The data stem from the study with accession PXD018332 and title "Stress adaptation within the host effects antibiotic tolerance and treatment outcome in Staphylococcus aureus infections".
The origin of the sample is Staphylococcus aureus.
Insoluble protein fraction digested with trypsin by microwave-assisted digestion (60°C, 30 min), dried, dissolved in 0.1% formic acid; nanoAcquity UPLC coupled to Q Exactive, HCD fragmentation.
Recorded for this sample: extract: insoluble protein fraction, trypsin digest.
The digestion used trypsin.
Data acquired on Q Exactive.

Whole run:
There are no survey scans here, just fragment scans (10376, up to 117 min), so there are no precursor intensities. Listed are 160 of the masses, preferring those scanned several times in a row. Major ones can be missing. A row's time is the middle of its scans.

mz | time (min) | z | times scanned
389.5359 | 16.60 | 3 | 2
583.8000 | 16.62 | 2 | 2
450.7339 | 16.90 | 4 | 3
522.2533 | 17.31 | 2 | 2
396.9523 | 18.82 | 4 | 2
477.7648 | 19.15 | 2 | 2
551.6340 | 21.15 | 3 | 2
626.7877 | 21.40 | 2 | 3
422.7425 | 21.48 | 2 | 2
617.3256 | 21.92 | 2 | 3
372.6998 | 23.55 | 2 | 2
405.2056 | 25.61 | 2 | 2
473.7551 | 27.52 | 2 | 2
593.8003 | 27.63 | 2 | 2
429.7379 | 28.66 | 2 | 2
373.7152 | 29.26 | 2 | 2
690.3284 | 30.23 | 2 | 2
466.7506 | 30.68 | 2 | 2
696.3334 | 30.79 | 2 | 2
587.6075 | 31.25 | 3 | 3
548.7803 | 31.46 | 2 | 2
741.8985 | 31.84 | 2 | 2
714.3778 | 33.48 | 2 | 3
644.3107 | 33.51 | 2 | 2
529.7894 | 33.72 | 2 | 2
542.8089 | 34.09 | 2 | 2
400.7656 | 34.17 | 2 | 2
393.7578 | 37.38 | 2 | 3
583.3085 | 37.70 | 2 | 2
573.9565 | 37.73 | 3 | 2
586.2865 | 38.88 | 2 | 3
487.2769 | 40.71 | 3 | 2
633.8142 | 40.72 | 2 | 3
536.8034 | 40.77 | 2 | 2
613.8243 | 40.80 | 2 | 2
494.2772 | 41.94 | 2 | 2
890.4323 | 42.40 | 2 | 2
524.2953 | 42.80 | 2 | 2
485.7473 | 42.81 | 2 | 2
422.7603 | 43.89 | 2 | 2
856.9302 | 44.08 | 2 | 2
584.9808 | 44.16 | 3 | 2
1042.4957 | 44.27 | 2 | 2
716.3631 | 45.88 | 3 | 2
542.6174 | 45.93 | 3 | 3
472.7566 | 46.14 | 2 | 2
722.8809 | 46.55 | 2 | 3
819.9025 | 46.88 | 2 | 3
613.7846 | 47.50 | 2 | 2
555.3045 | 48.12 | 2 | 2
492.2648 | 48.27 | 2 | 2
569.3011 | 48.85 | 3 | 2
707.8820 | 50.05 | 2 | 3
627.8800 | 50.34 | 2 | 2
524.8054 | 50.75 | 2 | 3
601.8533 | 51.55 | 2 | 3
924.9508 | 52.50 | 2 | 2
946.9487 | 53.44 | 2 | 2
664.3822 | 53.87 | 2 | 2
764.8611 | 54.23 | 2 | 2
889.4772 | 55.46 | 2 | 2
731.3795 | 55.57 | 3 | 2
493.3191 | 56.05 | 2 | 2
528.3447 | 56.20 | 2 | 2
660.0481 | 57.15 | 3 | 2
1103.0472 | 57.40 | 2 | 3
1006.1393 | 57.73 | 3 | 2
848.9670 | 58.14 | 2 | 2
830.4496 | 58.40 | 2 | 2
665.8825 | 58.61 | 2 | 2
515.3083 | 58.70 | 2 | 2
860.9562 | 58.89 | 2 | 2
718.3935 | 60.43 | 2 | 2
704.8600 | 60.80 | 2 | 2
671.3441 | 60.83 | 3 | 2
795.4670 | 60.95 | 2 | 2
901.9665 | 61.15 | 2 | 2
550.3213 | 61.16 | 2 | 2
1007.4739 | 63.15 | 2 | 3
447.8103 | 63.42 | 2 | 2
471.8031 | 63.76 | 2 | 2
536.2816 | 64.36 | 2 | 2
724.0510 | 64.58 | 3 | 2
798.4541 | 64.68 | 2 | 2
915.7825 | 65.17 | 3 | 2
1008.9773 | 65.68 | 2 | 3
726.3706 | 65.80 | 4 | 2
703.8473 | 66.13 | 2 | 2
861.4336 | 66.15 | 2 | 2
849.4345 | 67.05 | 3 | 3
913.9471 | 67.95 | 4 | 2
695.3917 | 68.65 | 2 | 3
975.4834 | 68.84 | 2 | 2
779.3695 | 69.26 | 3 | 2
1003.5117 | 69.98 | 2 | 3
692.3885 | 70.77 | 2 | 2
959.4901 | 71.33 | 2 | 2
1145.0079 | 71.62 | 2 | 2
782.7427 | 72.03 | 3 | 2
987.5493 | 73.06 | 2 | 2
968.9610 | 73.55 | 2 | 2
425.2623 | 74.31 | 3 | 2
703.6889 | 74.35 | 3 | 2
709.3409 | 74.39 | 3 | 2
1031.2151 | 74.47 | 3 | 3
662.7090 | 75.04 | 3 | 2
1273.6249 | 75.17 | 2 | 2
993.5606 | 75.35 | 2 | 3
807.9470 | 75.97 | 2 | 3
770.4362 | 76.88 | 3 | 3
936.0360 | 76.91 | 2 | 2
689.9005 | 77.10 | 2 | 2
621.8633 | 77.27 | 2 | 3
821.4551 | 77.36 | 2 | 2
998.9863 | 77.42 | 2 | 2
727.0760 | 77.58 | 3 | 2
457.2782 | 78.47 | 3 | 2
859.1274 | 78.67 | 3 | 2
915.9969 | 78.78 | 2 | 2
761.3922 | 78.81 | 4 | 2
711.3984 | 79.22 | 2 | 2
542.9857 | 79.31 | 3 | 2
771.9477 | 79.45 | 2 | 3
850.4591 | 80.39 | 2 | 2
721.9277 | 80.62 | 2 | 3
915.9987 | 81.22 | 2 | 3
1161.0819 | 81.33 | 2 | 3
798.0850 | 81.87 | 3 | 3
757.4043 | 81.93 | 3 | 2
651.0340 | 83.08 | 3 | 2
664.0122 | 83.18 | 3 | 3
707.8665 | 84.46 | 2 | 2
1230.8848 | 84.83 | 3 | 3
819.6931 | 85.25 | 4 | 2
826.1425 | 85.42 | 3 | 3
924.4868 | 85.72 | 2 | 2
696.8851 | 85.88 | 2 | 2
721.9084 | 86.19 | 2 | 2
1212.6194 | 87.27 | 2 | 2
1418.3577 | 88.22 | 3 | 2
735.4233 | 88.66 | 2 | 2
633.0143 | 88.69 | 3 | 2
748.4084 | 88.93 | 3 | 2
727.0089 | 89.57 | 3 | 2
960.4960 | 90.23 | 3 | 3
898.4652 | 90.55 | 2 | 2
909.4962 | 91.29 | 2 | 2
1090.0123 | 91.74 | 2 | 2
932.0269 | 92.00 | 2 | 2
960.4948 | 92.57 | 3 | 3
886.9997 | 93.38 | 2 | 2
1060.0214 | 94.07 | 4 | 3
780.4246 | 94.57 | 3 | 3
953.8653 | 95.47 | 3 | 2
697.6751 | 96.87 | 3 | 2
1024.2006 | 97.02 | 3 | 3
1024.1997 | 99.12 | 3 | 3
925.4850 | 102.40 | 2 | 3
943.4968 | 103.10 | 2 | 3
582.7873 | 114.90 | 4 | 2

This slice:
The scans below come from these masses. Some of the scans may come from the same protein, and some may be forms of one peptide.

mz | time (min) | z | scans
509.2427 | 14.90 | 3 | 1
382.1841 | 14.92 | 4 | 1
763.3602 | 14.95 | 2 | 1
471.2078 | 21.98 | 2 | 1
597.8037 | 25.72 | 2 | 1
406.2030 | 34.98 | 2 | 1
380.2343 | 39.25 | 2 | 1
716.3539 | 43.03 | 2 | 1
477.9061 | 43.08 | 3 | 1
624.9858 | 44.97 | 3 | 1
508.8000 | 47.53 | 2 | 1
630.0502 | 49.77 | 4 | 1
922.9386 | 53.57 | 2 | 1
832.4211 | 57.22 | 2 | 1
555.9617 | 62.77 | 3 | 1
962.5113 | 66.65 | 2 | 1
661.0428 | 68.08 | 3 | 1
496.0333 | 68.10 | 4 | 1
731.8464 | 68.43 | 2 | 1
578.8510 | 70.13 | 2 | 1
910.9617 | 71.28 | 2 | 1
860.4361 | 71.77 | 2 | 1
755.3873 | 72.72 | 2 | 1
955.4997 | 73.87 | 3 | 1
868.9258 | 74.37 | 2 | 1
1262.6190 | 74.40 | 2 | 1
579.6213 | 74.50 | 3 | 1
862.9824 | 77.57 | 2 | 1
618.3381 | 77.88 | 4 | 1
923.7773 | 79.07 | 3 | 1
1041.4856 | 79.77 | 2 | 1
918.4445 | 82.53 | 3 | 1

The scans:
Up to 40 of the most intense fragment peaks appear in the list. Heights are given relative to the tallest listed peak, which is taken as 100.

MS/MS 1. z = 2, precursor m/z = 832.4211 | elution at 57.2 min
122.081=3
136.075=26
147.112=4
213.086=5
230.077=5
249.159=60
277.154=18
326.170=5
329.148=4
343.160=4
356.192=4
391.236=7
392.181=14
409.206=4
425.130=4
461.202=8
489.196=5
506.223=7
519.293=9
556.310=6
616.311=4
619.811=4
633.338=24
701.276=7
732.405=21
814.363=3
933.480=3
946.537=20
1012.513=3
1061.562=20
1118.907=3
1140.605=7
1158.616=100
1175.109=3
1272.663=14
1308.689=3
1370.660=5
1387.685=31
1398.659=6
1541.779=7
Best candidate: YIDNPDITVNQLMK [99%]
Fragment annotation: immonium Y 136.075 | y(1) 147.112 | int PD 213.086 | int DN 230.077 | a(2) 249.159 | b(2) 277.154 | int PDI 326.170 | int IDN 343.160 | int NQL 356.192 | y(3) 391.236 | b(3) 392.181 | b(4)-NH3 489.196 | b(4) 506.223 | y(4) 519.293 | y(5)-NH3 616.311 | y(5) 633.338 | b(6)-NH3 701.276 | y(6) 732.405 | b(7)-NH3 814.363 | y(8) 946.537 | y(9) 1061.562 | y(10)-H2O 1140.605 | y(10) 1158.616 | y(11) 1272.663 | y(12)-NH3 1370.660 | y(12) 1387.685

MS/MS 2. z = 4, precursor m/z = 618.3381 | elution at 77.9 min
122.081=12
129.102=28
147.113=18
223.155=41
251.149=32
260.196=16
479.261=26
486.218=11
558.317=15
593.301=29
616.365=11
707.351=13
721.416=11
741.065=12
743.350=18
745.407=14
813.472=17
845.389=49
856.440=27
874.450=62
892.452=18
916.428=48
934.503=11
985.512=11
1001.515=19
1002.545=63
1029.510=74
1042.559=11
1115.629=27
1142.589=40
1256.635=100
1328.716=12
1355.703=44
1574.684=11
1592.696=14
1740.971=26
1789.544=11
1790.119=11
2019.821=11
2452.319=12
Best candidate: HILDNHDALLNVIKEELNEIK [99%]
Fragment annotation: y(1)-H2O 129.102 | y(1) 147.113 | a(2) 223.155 | b(2) 251.149 | y(2) 260.196 | b(4) 479.261 | int EELN 486.218 | y(9) 2+ 558.317 | b(5) 593.301 | y(5) 616.365 | y(12) 2+ 721.416 | y(6) 745.407 | y(14) 2+ 813.472 | b(7) 845.389 | y(7)-H2O 856.440 | y(7) 874.450 | b(8) 916.428 | y(8)-NH3 985.512 | a(9) 1001.515 | y(8) 1002.545 | b(9) 1029.510 | y(9) 1115.629 | b(10) 1142.589 | b(11) 1256.635 | b(12) 1355.703 | y(15) 1740.971

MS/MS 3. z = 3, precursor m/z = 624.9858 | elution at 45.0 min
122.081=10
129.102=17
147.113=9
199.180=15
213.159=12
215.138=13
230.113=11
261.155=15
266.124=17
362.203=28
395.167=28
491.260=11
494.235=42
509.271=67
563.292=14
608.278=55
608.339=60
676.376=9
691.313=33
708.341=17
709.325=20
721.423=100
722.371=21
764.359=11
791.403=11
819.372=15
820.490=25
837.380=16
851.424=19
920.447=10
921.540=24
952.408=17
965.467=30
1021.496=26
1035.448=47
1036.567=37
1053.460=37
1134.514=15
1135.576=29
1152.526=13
Best candidate: HQEVNTQDTVLVFTNK [99%]
Fragment annotation: y(1)-H2O 129.102 | y(1) 147.113 | int VL 213.159 | int TQ 230.113 | y(2) 261.155 | b(2) 266.124 | y(3) 362.203 | b(3) 395.167 | y(4)-H2O 491.260 | b(4) 494.235 | y(4) 509.271 | b(5) 608.278 | y(5) 608.339 | b(6)-H2O 691.313 | b(6) 709.325 | y(6) 721.423 | b(7)-H2O 819.372 | y(7) 820.490 | b(7) 837.380 | y(8) 921.540 | b(8) 952.408 | b(9)-H2O 1035.448 | y(9) 1036.567 | b(9) 1053.460 | b(10)-H2O 1134.514 | b(10) 1152.526

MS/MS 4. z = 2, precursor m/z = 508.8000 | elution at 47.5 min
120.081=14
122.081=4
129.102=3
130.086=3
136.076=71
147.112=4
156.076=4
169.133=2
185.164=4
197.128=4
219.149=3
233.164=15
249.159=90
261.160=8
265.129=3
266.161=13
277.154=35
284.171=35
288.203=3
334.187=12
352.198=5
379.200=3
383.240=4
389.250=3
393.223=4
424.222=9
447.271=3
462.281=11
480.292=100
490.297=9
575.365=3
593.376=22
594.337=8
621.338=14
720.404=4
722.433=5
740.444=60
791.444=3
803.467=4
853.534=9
Best candidate: YLFIPVHK [99%]
Fragment annotation: immonium F 120.081 | y(1)-H2O 129.102 | y(1)-NH3 130.086 | immonium Y 136.076 | y(1) 147.112 | int PV-CO 169.133 | int PV 197.128 | int LF-CO 233.164 | a(2) 249.159 | int LF 261.160 | y(2)-H2O 266.161 | b(2) 277.154 | y(2) 284.171 | int PVH 334.187 | y(3) 383.240 | b(3) 424.222 | int IPVH 447.271 | y(4)-H2O 462.281 | y(4) 480.292 | y(5) 593.376 | y(6) 740.444 | y(7) 853.534

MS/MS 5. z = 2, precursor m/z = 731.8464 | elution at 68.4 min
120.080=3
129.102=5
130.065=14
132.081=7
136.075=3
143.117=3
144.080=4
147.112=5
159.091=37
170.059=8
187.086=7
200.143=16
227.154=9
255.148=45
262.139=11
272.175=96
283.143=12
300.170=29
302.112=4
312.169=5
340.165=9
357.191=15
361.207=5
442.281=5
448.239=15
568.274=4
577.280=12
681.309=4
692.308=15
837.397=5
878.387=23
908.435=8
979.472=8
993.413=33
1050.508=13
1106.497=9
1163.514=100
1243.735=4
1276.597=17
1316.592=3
Best candidate: WLGLDWDESVDK [99%]
Fragment annotation: y(1)-H2O 129.102 | y(1) 147.112 | immonium W 159.091 | y(2) 262.139 | a(2) 272.175 | b(2) 300.170 | int DW 302.112 | b(3) 357.191 | y(3) 361.207 | y(4) 448.239 | y(5) 577.280 | y(6) 692.308 | y(7) 878.387 | y(8) 993.413 | y(9) 1106.497 | y(10) 1163.514 | y(11) 1276.597

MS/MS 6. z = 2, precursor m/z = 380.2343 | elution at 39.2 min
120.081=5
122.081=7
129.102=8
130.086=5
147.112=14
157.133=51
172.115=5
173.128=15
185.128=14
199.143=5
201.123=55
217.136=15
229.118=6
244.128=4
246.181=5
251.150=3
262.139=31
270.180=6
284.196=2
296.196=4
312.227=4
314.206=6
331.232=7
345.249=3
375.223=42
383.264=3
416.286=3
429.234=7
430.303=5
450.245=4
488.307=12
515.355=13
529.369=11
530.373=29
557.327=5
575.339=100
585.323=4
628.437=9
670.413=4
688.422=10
Best candidate: ALSILDK [98%]
Fragment annotation: y(1)-H2O 129.102 | y(1)-NH3 130.086 | y(1) 147.112 | a(2) 157.133 | int LS-CO 173.128 | b(2) 185.128 | int LS 201.123 | int LD 229.118 | y(2)-H2O 244.128 | y(2) 262.139 | int LSI-H2O 296.196 | int LSI 314.206 | y(3) 375.223 | int SILD 429.234 | y(4) 488.307 | y(5)-H2O 557.327 | y(5) 575.339 | y(6)-H2O 670.413 | y(6) 688.422
Likely interfering peptide: MLVAVVK (2+), giving y(2) 246.181 | y(3) 345.249 | y(4) 416.286 | y(5) 515.355 | y(6) 628.437

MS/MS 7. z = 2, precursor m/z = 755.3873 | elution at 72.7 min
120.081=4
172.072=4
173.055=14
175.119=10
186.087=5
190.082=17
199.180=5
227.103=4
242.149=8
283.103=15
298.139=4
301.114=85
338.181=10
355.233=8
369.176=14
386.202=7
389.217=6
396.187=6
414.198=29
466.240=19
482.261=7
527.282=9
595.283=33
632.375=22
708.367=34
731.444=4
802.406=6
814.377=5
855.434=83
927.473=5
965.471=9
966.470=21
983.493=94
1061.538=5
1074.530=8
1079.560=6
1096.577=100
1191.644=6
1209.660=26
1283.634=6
Best candidate: DGQILQFIEQYR [99%]
Fragment annotation: immonium F 120.081 | b(2) 173.055 | y(1) 175.119 | int GQ 186.087 | int QI 242.149 | b(3)-H2O 283.103 | b(3) 301.114 | y(2) 338.181 | int QIL 355.233 | a(4) 386.202 | int LQF 389.217 | b(4)-H2O 396.187 | b(4) 414.198 | y(3) 466.240 | b(5) 527.282 | y(4) 595.283 | y(5) 708.367 | b(7) 802.406 | y(6) 855.434 | y(7)-NH3 966.470 | y(7) 983.493 | y(8)-NH3 1079.560 | y(8) 1096.577 | y(9)-H2O 1191.644 | y(9) 1209.660

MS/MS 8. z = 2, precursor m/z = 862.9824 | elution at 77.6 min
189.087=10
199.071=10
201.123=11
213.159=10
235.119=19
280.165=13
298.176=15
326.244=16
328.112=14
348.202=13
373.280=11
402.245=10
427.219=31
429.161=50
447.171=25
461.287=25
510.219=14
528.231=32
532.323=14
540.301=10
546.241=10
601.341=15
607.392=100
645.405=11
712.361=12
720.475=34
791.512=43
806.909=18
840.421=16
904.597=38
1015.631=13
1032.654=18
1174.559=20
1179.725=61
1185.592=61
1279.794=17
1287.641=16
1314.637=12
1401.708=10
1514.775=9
Best candidate: DTETVFQLALPHLIK [99%]
Fragment annotation: a(2) 189.087 | b(2)-H2O 199.071 | int TV 201.123 | int PH 235.119 | b(3)-H2O 328.112 | int LPH 348.202 | y(3) 373.280 | b(4)-H2O 429.161 | b(4) 447.171 | int LPHL 461.287 | b(5)-H2O 528.231 | b(5) 546.241 | y(5) 607.392 | y(6) 720.475 | y(7) 791.512 | y(8) 904.597 | y(9)-NH3 1015.631 | y(9) 1032.654 | y(10) 1179.725

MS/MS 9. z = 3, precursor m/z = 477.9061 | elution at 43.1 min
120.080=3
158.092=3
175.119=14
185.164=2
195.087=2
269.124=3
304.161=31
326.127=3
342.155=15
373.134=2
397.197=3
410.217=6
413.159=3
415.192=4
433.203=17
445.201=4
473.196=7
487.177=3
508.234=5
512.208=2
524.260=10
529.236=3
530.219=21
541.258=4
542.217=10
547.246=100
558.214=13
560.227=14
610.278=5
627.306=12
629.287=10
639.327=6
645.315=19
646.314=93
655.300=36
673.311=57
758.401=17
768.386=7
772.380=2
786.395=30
Best candidate: FGHMSLIVNEER [99%]
Fragment annotation: immonium F 120.080 | y(1)-NH3 158.092 | y(1) 175.119 | int GH 195.087 | y(2) 304.161 | int GHM 326.127 | b(3) 342.155 | int NEE 373.134 | int GHMS 413.159 | y(3)-H2O 415.192 | y(3) 433.203 | a(4) 445.201 | b(4) 473.196 | y(4)-H2O 529.236 | y(4)-NH3 530.219 | b(5)-H2O 542.217 | y(4) 547.246 | b(5) 560.227 | y(5)-NH3 629.287 | a(6) 645.315 | y(5) 646.314 | b(6)-H2O 655.300 | b(6) 673.311 | a(7) 758.401 | b(7)-H2O 768.386 | b(7) 786.395

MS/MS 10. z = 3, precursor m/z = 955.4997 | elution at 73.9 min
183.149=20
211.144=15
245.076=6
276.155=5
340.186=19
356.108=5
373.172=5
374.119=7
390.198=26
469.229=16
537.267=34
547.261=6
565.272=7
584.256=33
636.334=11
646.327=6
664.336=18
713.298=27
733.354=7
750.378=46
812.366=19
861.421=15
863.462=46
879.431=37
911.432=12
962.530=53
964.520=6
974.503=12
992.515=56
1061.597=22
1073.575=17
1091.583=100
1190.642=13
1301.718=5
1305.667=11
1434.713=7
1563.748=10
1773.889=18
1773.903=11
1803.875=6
Best candidate: ELGQHVSQIVPIEEDEVVINVFNEK [90%]
Fragment annotation: int PI-CO 183.149 | int PI 211.144 | int ED 245.076 | y(2) 276.155 | int PIE 340.186 | int EED-H2O 356.108 | y(3)-NH3 373.172 | int EED 374.119 | y(3) 390.198 | int PIEE 469.229 | y(4) 537.267 | b(5)-H2O 547.261 | b(5) 565.272 | int PIEED 584.256 | y(5) 636.334 | b(6)-H2O 646.327 | b(6) 664.336 | int PIEEDE 713.298 | y(6) 750.378 | b(8)-H2O 861.421 | y(7) 863.462 | b(8) 879.431 | y(8) 962.530 | a(9) 964.520 | b(9)-H2O 974.503 | b(9) 992.515 | y(9) 1061.597 | b(10)-H2O 1073.575 | b(10) 1091.583 | y(10) 1190.642 | b(12) 1301.718 | y(11) 1305.667 | y(12) 1434.713 | y(13) 1563.748 | y(15) 1773.889 | b(16) 1803.875

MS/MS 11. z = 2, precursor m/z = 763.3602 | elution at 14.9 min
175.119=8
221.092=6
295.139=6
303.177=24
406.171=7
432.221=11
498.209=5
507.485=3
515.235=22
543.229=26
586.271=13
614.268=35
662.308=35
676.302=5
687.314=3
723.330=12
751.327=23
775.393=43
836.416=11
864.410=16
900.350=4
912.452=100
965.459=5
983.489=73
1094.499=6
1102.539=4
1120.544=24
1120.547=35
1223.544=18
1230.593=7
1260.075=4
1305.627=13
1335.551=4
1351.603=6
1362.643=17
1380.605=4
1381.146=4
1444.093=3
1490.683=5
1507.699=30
Best candidate: YGGQHAHLTEEQR [99%]
Fragment annotation: y(1) 175.119 | b(2) 221.092 | y(2) 303.177 | b(4) 406.171 | y(3) 432.221 | a(5) 515.235 | b(5) 543.229 | a(6) 586.271 | b(6) 614.268 | y(5) 662.308 | b(12) 2+ 676.302 | a(7) 723.330 | b(7) 751.327 | y(6) 775.393 | a(8) 836.416 | b(8) 864.410 | y(7) 912.452 | b(9) 965.459 | y(8) 983.489 | b(10) 1094.499 | y(9)-H2O 1102.539 | y(9) 1120.547 | b(11) 1223.544 | y(10)-H2O 1230.593 | y(11) 1305.627 | b(12) 1351.603 | y(12) 1362.643

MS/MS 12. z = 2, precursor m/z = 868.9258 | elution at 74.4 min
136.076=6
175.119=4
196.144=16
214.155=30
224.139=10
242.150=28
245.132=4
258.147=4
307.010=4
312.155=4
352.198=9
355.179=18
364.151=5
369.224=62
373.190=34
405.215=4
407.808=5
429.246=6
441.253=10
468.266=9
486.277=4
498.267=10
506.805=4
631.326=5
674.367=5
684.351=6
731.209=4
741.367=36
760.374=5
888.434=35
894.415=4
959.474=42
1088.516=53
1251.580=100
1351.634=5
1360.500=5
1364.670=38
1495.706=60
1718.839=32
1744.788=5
Best candidate: QIMIYEAFGWEPPR [99%]
Fragment annotation: immonium Y 136.076 | y(1) 175.119 | a(2) 214.155 | b(2)-H2O 224.139 | b(2) 242.150 | int IM 245.132 | y(3)-NH3 352.198 | b(3)-H2O 355.179 | int YEA 364.151 | y(3) 369.224 | b(3) 373.190 | b(4)-H2O 468.266 | b(4) 486.277 | y(4) 498.267 | b(5)-H2O 631.326 | y(5) 684.351 | y(6) 741.367 | b(6)-H2O 760.374 | y(7) 888.434 | y(8) 959.474 | y(9) 1088.516 | y(10) 1251.580 | y(11) 1364.670 | y(12) 1495.706

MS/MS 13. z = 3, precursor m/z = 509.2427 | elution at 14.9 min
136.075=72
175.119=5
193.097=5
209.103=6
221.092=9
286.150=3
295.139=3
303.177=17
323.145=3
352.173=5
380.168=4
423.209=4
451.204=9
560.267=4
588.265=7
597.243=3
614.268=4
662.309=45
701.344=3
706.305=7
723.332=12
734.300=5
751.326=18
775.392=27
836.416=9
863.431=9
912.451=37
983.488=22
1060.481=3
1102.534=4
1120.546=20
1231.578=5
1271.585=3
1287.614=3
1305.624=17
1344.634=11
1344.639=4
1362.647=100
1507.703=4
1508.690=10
The same neutral mass as scan 11, at another charge and at about the same time. Recurring here: scan 11's y(2), y(5), y(6), y(7), y(8), y(9), y(11) and y(12).
Best candidate: YGGQHAHLTEEQR [99%]
Fragment annotation: immonium Y 136.075 | y(1) 175.119 | a(2) 193.097 | int HA 209.103 | b(2) 221.092 | y(2)-NH3 286.150 | y(2) 303.177 | y(5)-NH3 2+ 323.145 | int GGQH 380.168 | b(6)-NH3 597.243 | b(6) 614.268 | y(5) 662.309 | a(7) 723.332 | b(7)-NH3 734.300 | b(7) 751.326 | y(6) 775.392 | y(7) 912.451 | y(8) 983.488 | y(9)-H2O 1102.534 | y(9) 1120.546 | y(10)-NH3 1231.578 | y(11)-H2O 1287.614 | y(11) 1305.624 | y(12)-H2O 1344.639 | y(12) 1362.647

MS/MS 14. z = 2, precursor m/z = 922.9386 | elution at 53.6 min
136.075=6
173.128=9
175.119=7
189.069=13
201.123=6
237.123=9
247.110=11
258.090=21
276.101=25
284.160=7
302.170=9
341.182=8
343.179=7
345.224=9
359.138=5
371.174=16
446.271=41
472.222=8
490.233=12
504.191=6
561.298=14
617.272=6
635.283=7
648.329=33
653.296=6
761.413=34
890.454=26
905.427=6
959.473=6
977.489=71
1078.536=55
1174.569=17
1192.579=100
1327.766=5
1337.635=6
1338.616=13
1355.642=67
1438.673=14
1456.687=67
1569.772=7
Best candidate: GMSLTYNTSELSDTGLR [99%]
Fragment annotation: immonium Y 136.075 | int SL-CO 173.128 | y(1) 175.119 | b(2) 189.069 | int SL 201.123 | b(3)-H2O 258.090 | b(3) 276.101 | int SLT-H2O 284.160 | int SLT 302.170 | y(3) 345.224 | b(4)-H2O 371.174 | y(4) 446.271 | b(5)-H2O 472.222 | b(5) 490.233 | y(5) 561.298 | b(6)-H2O 635.283 | y(6) 648.329 | b(6) 653.296 | y(7) 761.413 | y(8) 890.454 | y(9)-H2O 959.473 | y(9) 977.489 | y(10) 1078.536 | y(11)-H2O 1174.569 | y(11) 1192.579 | y(12)-H2O 1337.635 | y(12)-NH3 1338.616 | y(12) 1355.642 | y(13)-H2O 1438.673 | y(13) 1456.687 | y(14) 1569.772

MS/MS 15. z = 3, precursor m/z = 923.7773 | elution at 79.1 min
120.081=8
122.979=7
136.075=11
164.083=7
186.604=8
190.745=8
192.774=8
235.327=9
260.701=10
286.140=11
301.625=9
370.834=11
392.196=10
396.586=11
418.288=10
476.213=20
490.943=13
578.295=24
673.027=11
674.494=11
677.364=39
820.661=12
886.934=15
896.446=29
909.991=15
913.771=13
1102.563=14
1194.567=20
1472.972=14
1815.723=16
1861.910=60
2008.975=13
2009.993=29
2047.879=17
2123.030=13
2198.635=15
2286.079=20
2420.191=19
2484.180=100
Best candidate: DGIPTYNFAVAIDDHYM[Oxidation]QISDVIR [60%]
Fragment annotation: immonium F 120.081 | immonium Y 136.075 | b(3) 286.140 | int PTYN 476.213 | y(15)-H2O 2+ 886.934 | y(16) 1861.910 | y(17) 2008.975 | y(17) iso1 2009.993 | y(18) 2123.030 | y(19) 2286.079 | y(21)-CH4SO 2420.191 | y(21) 2484.180

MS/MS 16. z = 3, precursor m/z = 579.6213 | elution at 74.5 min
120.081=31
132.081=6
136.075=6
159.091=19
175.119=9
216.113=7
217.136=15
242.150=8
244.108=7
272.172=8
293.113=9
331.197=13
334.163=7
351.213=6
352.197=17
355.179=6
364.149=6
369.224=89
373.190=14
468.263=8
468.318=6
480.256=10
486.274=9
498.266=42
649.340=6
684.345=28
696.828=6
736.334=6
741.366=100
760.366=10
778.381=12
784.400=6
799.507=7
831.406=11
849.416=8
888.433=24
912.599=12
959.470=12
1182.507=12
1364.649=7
The same neutral mass as scan 12, in a different charge state and at about the same time. Recurring here: that scan's b(4), y(1), y(3), y(4), y(5), y(6), y(7) and y(8).
Best candidate: QIMIYEAFGWEPPR [99%]
Fragment annotation: immonium F 120.081 | immonium Y 136.075 | immonium W 159.091 | y(1) 175.119 | int GW-CO 216.113 | b(2) 242.150 | int GW 244.108 | y(2) 272.172 | int YE 293.113 | y(5)-NH3 2+ 334.163 | y(3)-H2O 351.213 | y(3)-NH3 352.197 | b(3)-H2O 355.179 | int YEA 364.149 | y(3) 369.224 | b(3) 373.190 | b(4)-H2O 468.263 | y(4)-H2O 480.256 | b(4) 486.274 | y(4) 498.266 | b(5) 649.340 | y(5) 684.345 | y(6) 741.366 | b(6)-H2O 760.366 | b(6) 778.381 | b(7)-H2O 831.406 | b(7) 849.416 | y(7) 888.433 | y(8) 959.470

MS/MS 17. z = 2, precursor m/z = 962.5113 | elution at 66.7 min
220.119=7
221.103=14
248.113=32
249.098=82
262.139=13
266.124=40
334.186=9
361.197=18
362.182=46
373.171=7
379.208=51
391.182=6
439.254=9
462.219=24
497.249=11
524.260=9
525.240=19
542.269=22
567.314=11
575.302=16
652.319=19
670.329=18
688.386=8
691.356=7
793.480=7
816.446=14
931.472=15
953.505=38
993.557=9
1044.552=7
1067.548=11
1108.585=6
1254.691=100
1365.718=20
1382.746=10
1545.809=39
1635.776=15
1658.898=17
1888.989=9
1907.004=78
Best candidate: QHIYQPLIDQLLAEDK [99%]
Fragment annotation: b(2)-H2O 248.113 | b(2)-NH3 249.098 | y(2) 262.139 | b(2) 266.124 | b(3)-H2O 361.197 | b(3)-NH3 362.182 | y(3)-H2O 373.171 | b(3) 379.208 | y(3) 391.182 | int PLID 439.254 | y(4) 462.219 | b(4)-H2O 524.260 | b(4)-NH3 525.240 | b(4) 542.269 | int PLIDQ 567.314 | y(5) 575.302 | b(5)-H2O 652.319 | b(5) 670.329 | y(6) 688.386 | y(7) 816.446 | y(8) 931.472 | parent-H2O 2+ 953.505 | b(8) 993.557 | y(9) 1044.552 | b(9) 1108.585 | y(11) 1254.691 | y(12)-NH3 1365.718 | y(12) 1382.746 | y(13) 1545.809 | y(14) 1658.898

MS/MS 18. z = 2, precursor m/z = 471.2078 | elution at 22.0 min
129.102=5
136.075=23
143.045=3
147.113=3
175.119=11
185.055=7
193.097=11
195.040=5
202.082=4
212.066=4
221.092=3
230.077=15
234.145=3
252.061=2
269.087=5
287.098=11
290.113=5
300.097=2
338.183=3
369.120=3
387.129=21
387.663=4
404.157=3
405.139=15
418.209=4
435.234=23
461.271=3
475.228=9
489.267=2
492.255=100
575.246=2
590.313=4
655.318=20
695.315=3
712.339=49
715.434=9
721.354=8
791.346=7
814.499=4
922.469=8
Best candidate: DNGYGPYR [99%]
Fragment annotation: immonium Y 136.075 | y(1) 175.119 | int GY-CO 193.097 | a(2) 202.082 | b(2)-H2O 212.066 | int GY 221.092 | b(2) 230.077 | b(3)-H2O 269.087 | b(3) 287.098 | y(2) 338.183 | y(3)-NH3 418.209 | y(3) 435.234 | y(4)-NH3 475.228 | y(4) 492.255 | y(5) 655.318 | y(6)-NH3 695.315 | y(6) 712.339

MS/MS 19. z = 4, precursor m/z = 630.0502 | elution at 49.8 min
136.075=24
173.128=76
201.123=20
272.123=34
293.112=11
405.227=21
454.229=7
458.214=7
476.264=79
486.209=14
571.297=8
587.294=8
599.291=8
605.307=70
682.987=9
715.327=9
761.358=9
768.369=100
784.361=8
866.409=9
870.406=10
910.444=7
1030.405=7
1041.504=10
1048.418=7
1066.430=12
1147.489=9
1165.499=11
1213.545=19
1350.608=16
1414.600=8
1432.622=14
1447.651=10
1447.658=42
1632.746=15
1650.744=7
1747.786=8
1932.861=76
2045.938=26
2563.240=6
Best candidate: TVGDVIGQYHPHGDSSVYEAMVR [99%]
Fragment annotation: immonium Y 136.075 | a(2) 173.128 | b(2) 201.123 | int VGD 272.123 | int YE 293.112 | y(3) 405.227 | b(5)-H2O 454.229 | y(4) 476.264 | int GQYH 486.209 | y(5)-H2O 587.294 | y(5) 605.307 | y(13)-H2O 2+ 715.327 | y(6) 768.369 | b(17)-H2O 2+ 866.409 | y(9) 1041.504 | y(11) 1213.545 | y(12) 1350.608 | y(13) 1447.658 | b(16)-H2O 1632.746 | b(16) 1650.744 | y(15) 1747.786 | y(17) 1932.861 | y(18) 2045.938

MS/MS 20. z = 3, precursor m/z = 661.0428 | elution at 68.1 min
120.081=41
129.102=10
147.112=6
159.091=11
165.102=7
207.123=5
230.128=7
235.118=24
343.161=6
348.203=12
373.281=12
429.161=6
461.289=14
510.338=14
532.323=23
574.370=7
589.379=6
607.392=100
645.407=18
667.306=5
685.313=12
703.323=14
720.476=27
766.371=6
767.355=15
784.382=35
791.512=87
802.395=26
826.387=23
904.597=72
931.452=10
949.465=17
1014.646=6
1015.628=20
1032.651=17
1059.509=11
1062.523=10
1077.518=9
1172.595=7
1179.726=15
Relative to scan 8, this peptide measures about 256.16 Da heavier. Shared peaks include scan 8's y(3), y(5), y(6), y(7), y(8), y(9) and y(10). Shifted by that mass: that scan's b(4) to 703.323 (b(6) here), b(5) to 802.395 (b(7) here).
Best candidate: QKDTETVFQLALPHLIK [99%]
Fragment annotation: b(2)-H2O 2+ 120.081 | y(1)-H2O 129.102 | y(1) 147.112 | int PH-CO 207.123 | int PH 235.118 | b(6)-H2O 2+ 343.161 | int LPH 348.203 | y(3) 373.281 | int LPHL 461.289 | y(4) 510.338 | y(5) 607.392 | b(6)-H2O 685.313 | b(6) 703.323 | y(6) 720.476 | b(7)-H2O 784.382 | y(7) 791.512 | b(7) 802.395 | y(8) 904.597 | b(8)-H2O 931.452 | b(8) 949.465 | y(9)-NH3 1015.628 | y(9) 1032.651 | b(9)-H2O 1059.509 | b(9) 1077.518 | b(10)-H2O 1172.595 | y(10) 1179.726

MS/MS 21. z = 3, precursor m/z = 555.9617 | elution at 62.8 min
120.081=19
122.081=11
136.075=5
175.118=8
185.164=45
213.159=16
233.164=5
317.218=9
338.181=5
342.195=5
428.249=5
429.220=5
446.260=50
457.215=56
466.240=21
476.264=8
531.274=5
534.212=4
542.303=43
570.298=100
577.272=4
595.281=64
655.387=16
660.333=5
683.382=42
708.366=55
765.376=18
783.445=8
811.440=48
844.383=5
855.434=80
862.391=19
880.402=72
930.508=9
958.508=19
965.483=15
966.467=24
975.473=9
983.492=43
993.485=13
Against scan 7, the neutral mass is about 156.10 Da heavier. Recurring here: that scan's y(1), y(2), y(3), y(4), y(5), y(6) and y(7). Shifted by that mass: scan 7's b(3) to 457.215 (b(4) here), b(4) to 570.298 (b(5) here), b(5) to 683.382 (b(6) here), b(7) to 958.508 (b(8) here).
Best candidate: RDGQILQFIEQYR [99%]
Fragment annotation: immonium F 120.081 | immonium Y 136.075 | y(1) 175.118 | y(2) 338.181 | b(6) 2+ 342.195 | a(4) 429.220 | b(4) 457.215 | y(3) 466.240 | a(5) 542.303 | b(5) 570.298 | y(4)-H2O 577.272 | y(4) 595.281 | a(6) 655.387 | b(6) 683.382 | y(5) 708.366 | a(7) 783.445 | b(7) 811.440 | y(6) 855.434 | a(8) 930.508 | b(8) 958.508 | y(7)-H2O 965.483 | y(7)-NH3 966.467 | y(7) 983.492

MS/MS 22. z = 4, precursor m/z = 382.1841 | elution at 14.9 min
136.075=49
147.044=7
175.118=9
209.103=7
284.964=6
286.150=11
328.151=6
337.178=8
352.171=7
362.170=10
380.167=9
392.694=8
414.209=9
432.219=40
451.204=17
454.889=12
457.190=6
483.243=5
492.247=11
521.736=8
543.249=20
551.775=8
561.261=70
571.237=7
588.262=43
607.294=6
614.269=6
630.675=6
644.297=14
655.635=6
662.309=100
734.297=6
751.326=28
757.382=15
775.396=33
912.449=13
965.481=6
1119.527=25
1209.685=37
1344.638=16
Same neutral mass as scan 13, at another charge and at about the same time. Shared peaks include scan 13's b(6), b(7), y(1), y(5), y(6) and y(7).
Best candidate: YGGQHAHLTEEQR [99%]
Fragment annotation: immonium Y 136.075 | y(1) 175.118 | int HA 209.103 | y(2)-NH3 286.150 | int GGQH 380.167 | y(3)-H2O 414.209 | y(3) 432.219 | b(12) 3+ 451.204 | y(12) 3+ 454.889 | y(8)-H2O 2+ 483.243 | y(8) 2+ 492.247 | y(4)-H2O 543.249 | y(9)-H2O 2+ 551.775 | y(4) 561.261 | b(6) 614.269 | y(5)-H2O 644.297 | y(5) 662.309 | b(7)-NH3 734.297 | b(7) 751.326 | y(6)-H2O 757.382 | y(6) 775.396 | y(7) 912.449 | y(8)-H2O 965.481 | y(12)-H2O 1344.638

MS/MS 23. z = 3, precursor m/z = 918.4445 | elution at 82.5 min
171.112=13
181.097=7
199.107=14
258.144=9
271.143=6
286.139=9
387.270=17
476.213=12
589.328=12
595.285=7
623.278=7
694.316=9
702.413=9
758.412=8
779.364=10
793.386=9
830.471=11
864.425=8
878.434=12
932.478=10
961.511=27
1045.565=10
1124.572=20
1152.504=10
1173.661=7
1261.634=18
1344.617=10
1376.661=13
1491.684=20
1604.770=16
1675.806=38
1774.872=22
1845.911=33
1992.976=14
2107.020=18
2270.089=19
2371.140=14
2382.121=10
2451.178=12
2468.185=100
Best candidate: DGIPTYNFAVAIDDHYMQISDVIR [99%]
Fragment annotation: int GI 171.112 | int PT-H2O 181.097 | int PT 199.107 | a(3) 258.144 | b(3) 286.139 | y(3) 387.270 | int PTYN 476.213 | y(5) 589.328 | int PTYNF 623.278 | int PTYNFA 694.316 | y(6) 702.413 | y(7) 830.471 | y(8) 961.511 | y(9) 1124.572 | y(10) 1261.634 | y(11) 1376.661 | y(12) 1491.684 | y(13) 1604.770 | y(14) 1675.806 | y(15) 1774.872 | y(16) 1845.911 | y(17) 1992.976 | y(18) 2107.020 | y(19) 2270.089 | y(20) 2371.140 | y(21)-NH3 2451.178 | y(21) 2468.185

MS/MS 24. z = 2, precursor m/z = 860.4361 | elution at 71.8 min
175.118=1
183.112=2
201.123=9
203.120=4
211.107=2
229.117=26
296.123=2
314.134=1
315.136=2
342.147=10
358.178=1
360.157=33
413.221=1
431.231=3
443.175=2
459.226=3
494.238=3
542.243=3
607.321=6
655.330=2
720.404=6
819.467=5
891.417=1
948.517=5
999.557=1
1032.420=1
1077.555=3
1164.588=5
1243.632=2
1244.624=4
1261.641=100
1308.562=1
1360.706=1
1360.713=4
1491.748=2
Best candidate: EVMVPSEEVILSMTR [99%]
Fragment annotation: y(1) 175.118 | a(2) 201.123 | b(2)-H2O 211.107 | b(2) 229.117 | int PSE-H2O 296.123 | int PSE 314.134 | b(3)-H2O 342.147 | b(3) 360.157 | a(4) 431.231 | int PSEE 443.175 | b(4) 459.226 | y(4) 494.238 | int PSEEV 542.243 | y(5) 607.321 | int PSEEVI 655.330 | y(6) 720.404 | y(7) 819.467 | y(8) 948.517 | y(9) 1077.555 | y(10) 1164.588 | y(11)-H2O 1243.632 | y(11)-NH3 1244.624 | y(11) 1261.641 | y(12) 1360.713 | y(13) 1491.748

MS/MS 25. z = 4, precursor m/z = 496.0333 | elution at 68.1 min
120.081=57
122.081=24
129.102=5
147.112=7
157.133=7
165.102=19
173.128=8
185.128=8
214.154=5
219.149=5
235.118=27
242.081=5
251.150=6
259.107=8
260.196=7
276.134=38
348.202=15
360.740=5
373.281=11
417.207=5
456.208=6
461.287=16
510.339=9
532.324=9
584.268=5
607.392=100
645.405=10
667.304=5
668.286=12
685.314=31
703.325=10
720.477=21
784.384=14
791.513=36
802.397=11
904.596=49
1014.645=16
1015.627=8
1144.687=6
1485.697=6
The same neutral mass as scan 20, at another charge and at about the same time. Recurring here: scan 20's b(7), y(1), y(3), y(4), y(5), y(6), y(7) and y(8).
Best candidate: QKDTETVFQLALPHLIK [99%]
Fragment annotation: b(2)-H2O 2+ 120.081 | y(1)-H2O 129.102 | y(1) 147.112 | int LA-CO 157.133 | int LA 185.128 | int PH 235.118 | int HL 251.150 | y(2) 260.196 | int FQ 276.134 | int LPH 348.202 | y(6) 2+ 360.740 | y(3) 373.281 | b(4)-NH3 456.208 | int LPHL 461.287 | y(4) 510.339 | b(5)-H2O 584.268 | y(5) 607.392 | b(6)-H2O 685.314 | b(6) 703.325 | y(6) 720.477 | b(7)-H2O 784.384 | y(7) 791.513 | b(7) 802.397 | y(8) 904.596 | y(9)-NH3 1015.627

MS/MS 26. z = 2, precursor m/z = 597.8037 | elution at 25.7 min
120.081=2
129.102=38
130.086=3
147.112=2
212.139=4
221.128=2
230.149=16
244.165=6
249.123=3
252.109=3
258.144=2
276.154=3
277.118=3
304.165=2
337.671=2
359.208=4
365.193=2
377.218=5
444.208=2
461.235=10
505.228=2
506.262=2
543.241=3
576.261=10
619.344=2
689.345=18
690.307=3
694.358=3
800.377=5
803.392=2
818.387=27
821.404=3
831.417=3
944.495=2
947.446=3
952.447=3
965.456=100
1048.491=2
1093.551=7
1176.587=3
Best candidate: TKFELDNAEK [99%]
Fragment annotation: immonium F 120.081 | y(1)-H2O 129.102 | y(1)-NH3 130.086 | y(1) 147.112 | b(2)-H2O 212.139 | b(2) 230.149 | int FE-CO 249.123 | y(2)-H2O 258.144 | y(2) 276.154 | int FE 277.118 | b(3)-H2O 359.208 | b(3) 377.218 | y(4)-NH3 444.208 | y(4) 461.235 | int FELD 505.228 | b(4) 506.262 | y(5) 576.261 | b(5) 619.344 | y(6) 689.345 | y(7)-H2O 800.377 | y(7) 818.387 | y(8)-H2O 947.446 | y(8) 965.456 | b(9) 1048.491 | y(9) 1093.551

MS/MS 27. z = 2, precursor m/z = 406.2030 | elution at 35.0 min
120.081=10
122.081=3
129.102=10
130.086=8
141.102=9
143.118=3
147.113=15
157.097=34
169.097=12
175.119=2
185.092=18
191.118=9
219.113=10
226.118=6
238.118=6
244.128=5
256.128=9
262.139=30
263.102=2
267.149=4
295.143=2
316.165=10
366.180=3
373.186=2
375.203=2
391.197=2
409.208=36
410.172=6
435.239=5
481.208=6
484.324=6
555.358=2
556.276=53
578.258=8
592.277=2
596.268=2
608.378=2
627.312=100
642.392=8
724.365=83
Best candidate: SPAFFDK [99%]
Fragment annotation: immonium F 120.081 | y(1)-H2O 129.102 | y(1)-NH3 130.086 | int PA-CO 141.102 | y(1) 147.113 | a(2) 157.097 | int PA 169.097 | b(2) 185.092 | int AF-CO 191.118 | int AF 219.113 | b(3)-H2O 238.118 | y(2)-H2O 244.128 | b(3) 256.128 | y(2) 262.139 | int FD 263.102 | int FF-CO 267.149 | int FF 295.143 | int PAF 316.165 | int AFF 366.180 | y(3)-H2O 391.197 | y(3) 409.208 | int FFD 410.172 | int AFFD 481.208 | y(4) 556.276 | int PAFFD 578.258 | y(5) 627.312 | y(6) 724.365

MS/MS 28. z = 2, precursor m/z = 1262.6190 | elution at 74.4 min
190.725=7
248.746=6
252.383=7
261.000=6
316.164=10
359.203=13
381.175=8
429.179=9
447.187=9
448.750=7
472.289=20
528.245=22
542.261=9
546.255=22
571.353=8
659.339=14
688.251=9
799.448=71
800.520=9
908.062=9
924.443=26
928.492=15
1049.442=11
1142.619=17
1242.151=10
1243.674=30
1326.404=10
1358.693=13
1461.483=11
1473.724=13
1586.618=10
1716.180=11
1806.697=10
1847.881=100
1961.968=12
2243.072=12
Best candidate: ETVSFIPNYDDTTLEPMVLPSR [90%]
Fragment annotation: y(3) 359.203 | y(4) 472.289 | b(5)-H2O 546.255 | y(5) 571.353 | b(6)-H2O 659.339 | y(7) 799.448 | y(16) 2+ 924.443 | y(8) 928.492 | y(10) 1142.619 | y(11) 1243.674 | y(12) 1358.693 | y(13) 1473.724 | y(16) 1847.881

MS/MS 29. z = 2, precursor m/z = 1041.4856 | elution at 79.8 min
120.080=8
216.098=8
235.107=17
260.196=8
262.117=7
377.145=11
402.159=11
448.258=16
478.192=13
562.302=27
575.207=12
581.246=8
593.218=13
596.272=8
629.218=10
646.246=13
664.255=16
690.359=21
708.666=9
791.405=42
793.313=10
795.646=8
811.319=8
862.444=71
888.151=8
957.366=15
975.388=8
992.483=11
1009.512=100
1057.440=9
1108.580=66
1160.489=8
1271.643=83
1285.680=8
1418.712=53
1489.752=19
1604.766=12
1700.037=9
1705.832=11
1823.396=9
Best candidate: DFNTDAFYVFATQNGMIK [99%]
Fragment annotation: immonium F 120.080 | int NT 216.098 | a(2) 235.107 | y(2) 260.196 | int FN 262.117 | b(3) 377.145 | int NTDA 402.159 | y(4) 448.258 | b(4) 478.192 | y(5) 562.302 | b(5)-H2O 575.207 | b(5) 593.218 | b(6)-H2O 646.246 | b(6) 664.255 | y(6) 690.359 | y(7) 791.405 | b(7)-H2O 793.313 | b(7) 811.319 | y(8) 862.444 | b(8)-NH3 957.366 | y(9)-NH3 992.483 | y(9) 1009.512 | y(10) 1108.580 | y(11) 1271.643 | y(12) 1418.712 | y(13) 1489.752 | y(14) 1604.766 | y(15) 1705.832

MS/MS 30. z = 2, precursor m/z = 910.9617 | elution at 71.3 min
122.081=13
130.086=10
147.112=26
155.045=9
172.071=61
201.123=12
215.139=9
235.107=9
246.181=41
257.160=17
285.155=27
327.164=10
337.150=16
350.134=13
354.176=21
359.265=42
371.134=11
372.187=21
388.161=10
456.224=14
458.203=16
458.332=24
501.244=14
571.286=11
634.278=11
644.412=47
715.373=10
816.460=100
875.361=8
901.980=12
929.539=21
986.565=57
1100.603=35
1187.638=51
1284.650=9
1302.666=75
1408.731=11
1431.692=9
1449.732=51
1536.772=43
Best candidate: GNISFDSNGIGDWVIVK [99%]
Fragment annotation: y(1)-NH3 130.086 | y(1) 147.112 | b(2)-NH3 155.045 | b(2) 172.071 | int IS 201.123 | int SF 235.107 | y(2) 246.181 | a(3) 257.160 | b(3) 285.155 | int SFD 350.134 | b(4)-H2O 354.176 | y(3) 359.265 | b(4) 372.187 | int GDWV 458.203 | y(4) 458.332 | b(5)-H2O 501.244 | b(6) 634.278 | y(5) 644.412 | y(7) 816.460 | y(8) 929.539 | y(9) 986.565 | y(10) 1100.603 | y(11) 1187.638 | y(12)-H2O 1284.650 | y(12) 1302.666 | y(13) 1449.732 | y(14) 1536.772

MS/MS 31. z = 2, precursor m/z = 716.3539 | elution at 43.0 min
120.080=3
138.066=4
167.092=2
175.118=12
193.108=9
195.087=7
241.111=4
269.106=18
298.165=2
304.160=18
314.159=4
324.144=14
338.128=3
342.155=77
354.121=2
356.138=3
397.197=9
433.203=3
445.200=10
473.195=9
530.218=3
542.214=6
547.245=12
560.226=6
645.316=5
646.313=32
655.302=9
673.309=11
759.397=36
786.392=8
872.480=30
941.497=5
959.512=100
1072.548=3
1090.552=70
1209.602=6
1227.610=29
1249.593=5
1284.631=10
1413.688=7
Same neutral mass as scan 9, in a different charge state and at about the same time. Shared peaks include scan 9's b(5), b(6), b(7), y(1), y(2), y(3), y(4) and y(5).
Best candidate: FGHMSLIVNEER [99%]
Fragment annotation: immonium F 120.080 | int GH-CO 167.092 | y(1) 175.118 | int GH 195.087 | int HM-CO 241.111 | int HM 269.106 | y(2) 304.160 | a(3) 314.159 | b(3)-H2O 324.144 | int HMS-H2O 338.128 | b(3) 342.155 | int HMS 356.138 | y(3) 433.203 | a(4) 445.200 | b(4) 473.195 | y(4)-NH3 530.218 | b(5)-H2O 542.214 | y(4) 547.245 | b(5) 560.226 | a(6) 645.316 | y(5) 646.313 | b(6)-H2O 655.302 | b(6) 673.309 | y(6) 759.397 | b(7) 786.392 | y(7) 872.480 | y(8)-H2O 941.497 | y(8) 959.512 | y(9)-H2O 1072.548 | y(9) 1090.552 | y(10)-H2O 1209.602 | y(10) 1227.610 | y(11) 1284.631

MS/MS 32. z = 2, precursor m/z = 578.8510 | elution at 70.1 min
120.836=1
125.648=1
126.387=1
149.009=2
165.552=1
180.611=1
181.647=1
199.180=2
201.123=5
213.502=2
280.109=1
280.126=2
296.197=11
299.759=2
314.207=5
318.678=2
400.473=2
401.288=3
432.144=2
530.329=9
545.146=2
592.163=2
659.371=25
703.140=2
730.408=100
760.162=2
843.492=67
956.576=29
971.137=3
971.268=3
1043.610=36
Best candidate: LSLLAEELLR [99%]
Fragment annotation: b(2) 201.123 | b(3)-H2O 296.197 | b(3) 314.207 | y(3) 401.288 | y(4) 530.329 | y(5) 659.371 | y(6) 730.408 | y(7) 843.492 | y(8) 956.576 | y(9) 1043.610

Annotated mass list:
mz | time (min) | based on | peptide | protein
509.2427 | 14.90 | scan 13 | YGGQHAHLTEEQR | gltX
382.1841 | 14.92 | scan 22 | YGGQHAHLTEEQR | gltX
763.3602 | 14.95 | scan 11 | YGGQHAHLTEEQR | gltX
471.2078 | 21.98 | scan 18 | DNGYGPYR | gltX
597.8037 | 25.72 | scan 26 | TKFELDNAEK | parC
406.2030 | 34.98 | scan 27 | SPAFFDK | gltX
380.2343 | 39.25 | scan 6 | ALSILDK | parC
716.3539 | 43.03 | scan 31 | FGHMSLIVNEER | gltX
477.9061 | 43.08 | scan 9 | FGHMSLIVNEER | gltX
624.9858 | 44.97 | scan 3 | HQEVNTQDTVLVFTNK | parC
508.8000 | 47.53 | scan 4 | YLFIPVHK | parC
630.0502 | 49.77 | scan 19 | TVGDVIGQYHPHGDSSVYEAMVR | parC
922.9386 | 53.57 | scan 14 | GMSLTYNTSELSDTGLR | parC
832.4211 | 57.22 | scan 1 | YIDNPDITVNQLMK | parC
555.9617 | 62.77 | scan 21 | RDGQILQFIEQYR | gltX
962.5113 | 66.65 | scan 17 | QHIYQPLIDQLLAEDK | gltX
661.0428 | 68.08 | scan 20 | QKDTETVFQLALPHLIK | gltX
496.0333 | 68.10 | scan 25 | QKDTETVFQLALPHLIK | gltX
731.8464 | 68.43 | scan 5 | WLGLDWDESVDK | gltX
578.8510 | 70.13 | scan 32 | LSLLAEELLR | parC
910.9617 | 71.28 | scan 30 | GNISFDSNGIGDWVIVK | gltX
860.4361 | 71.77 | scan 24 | EVMVPSEEVILSMTR | parC
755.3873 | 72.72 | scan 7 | DGQILQFIEQYR | gltX
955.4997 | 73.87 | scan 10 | ELGQHVSQIVPIEEDEVVINVFNEK | parC
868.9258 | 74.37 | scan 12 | QIMIYEAFGWEPPR | gltX
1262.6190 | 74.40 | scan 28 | ETVSFIPNYDDTTLEPMVLPSR | parC
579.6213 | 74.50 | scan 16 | QIMIYEAFGWEPPR | gltX
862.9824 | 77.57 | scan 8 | DTETVFQLALPHLIK | gltX
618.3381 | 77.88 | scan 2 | HILDNHDALLNVIKEELNEIK | parC
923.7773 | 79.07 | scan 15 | DGIPTYNFAVAIDDHYM[Oxidation]QISDVIR (uncertain) | gltX, if the peptide is right
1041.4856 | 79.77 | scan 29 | DFNTDAFYVFATQNGMIK | parC
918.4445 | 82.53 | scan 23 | DGIPTYNFAVAIDDHYMQISDVIR | gltX

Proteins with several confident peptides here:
- Scans 1, 2, 3, 4, 6, 10, 14, 19, 24, 26, 28, 29 and 32: 13 peptides of DNA topoisomerase 4 subunit A (parC, Q93KF4). These scans cover residues 66-88, 124-133, 138-159, 194-207, 362-371, 382-388, 452-472, 495-509, 540-555, 558-565, 573-615 and 661-677 of its 800 residues.
- Scans 5, 7, 8, 9, 11, 12, 13, 16, 17, 18, 20, 21, 22, 23, 25, 27, 30 and 31: 13 peptides of Glutamate--tRNA ligase (gltX, P67021). These scans cover residues 65-84, 89-104, 131-143, 173-189, 191-214, 225-250, 256-268, 312-318 and 331-347 of its 484 residues. Scan 15 may belong here too.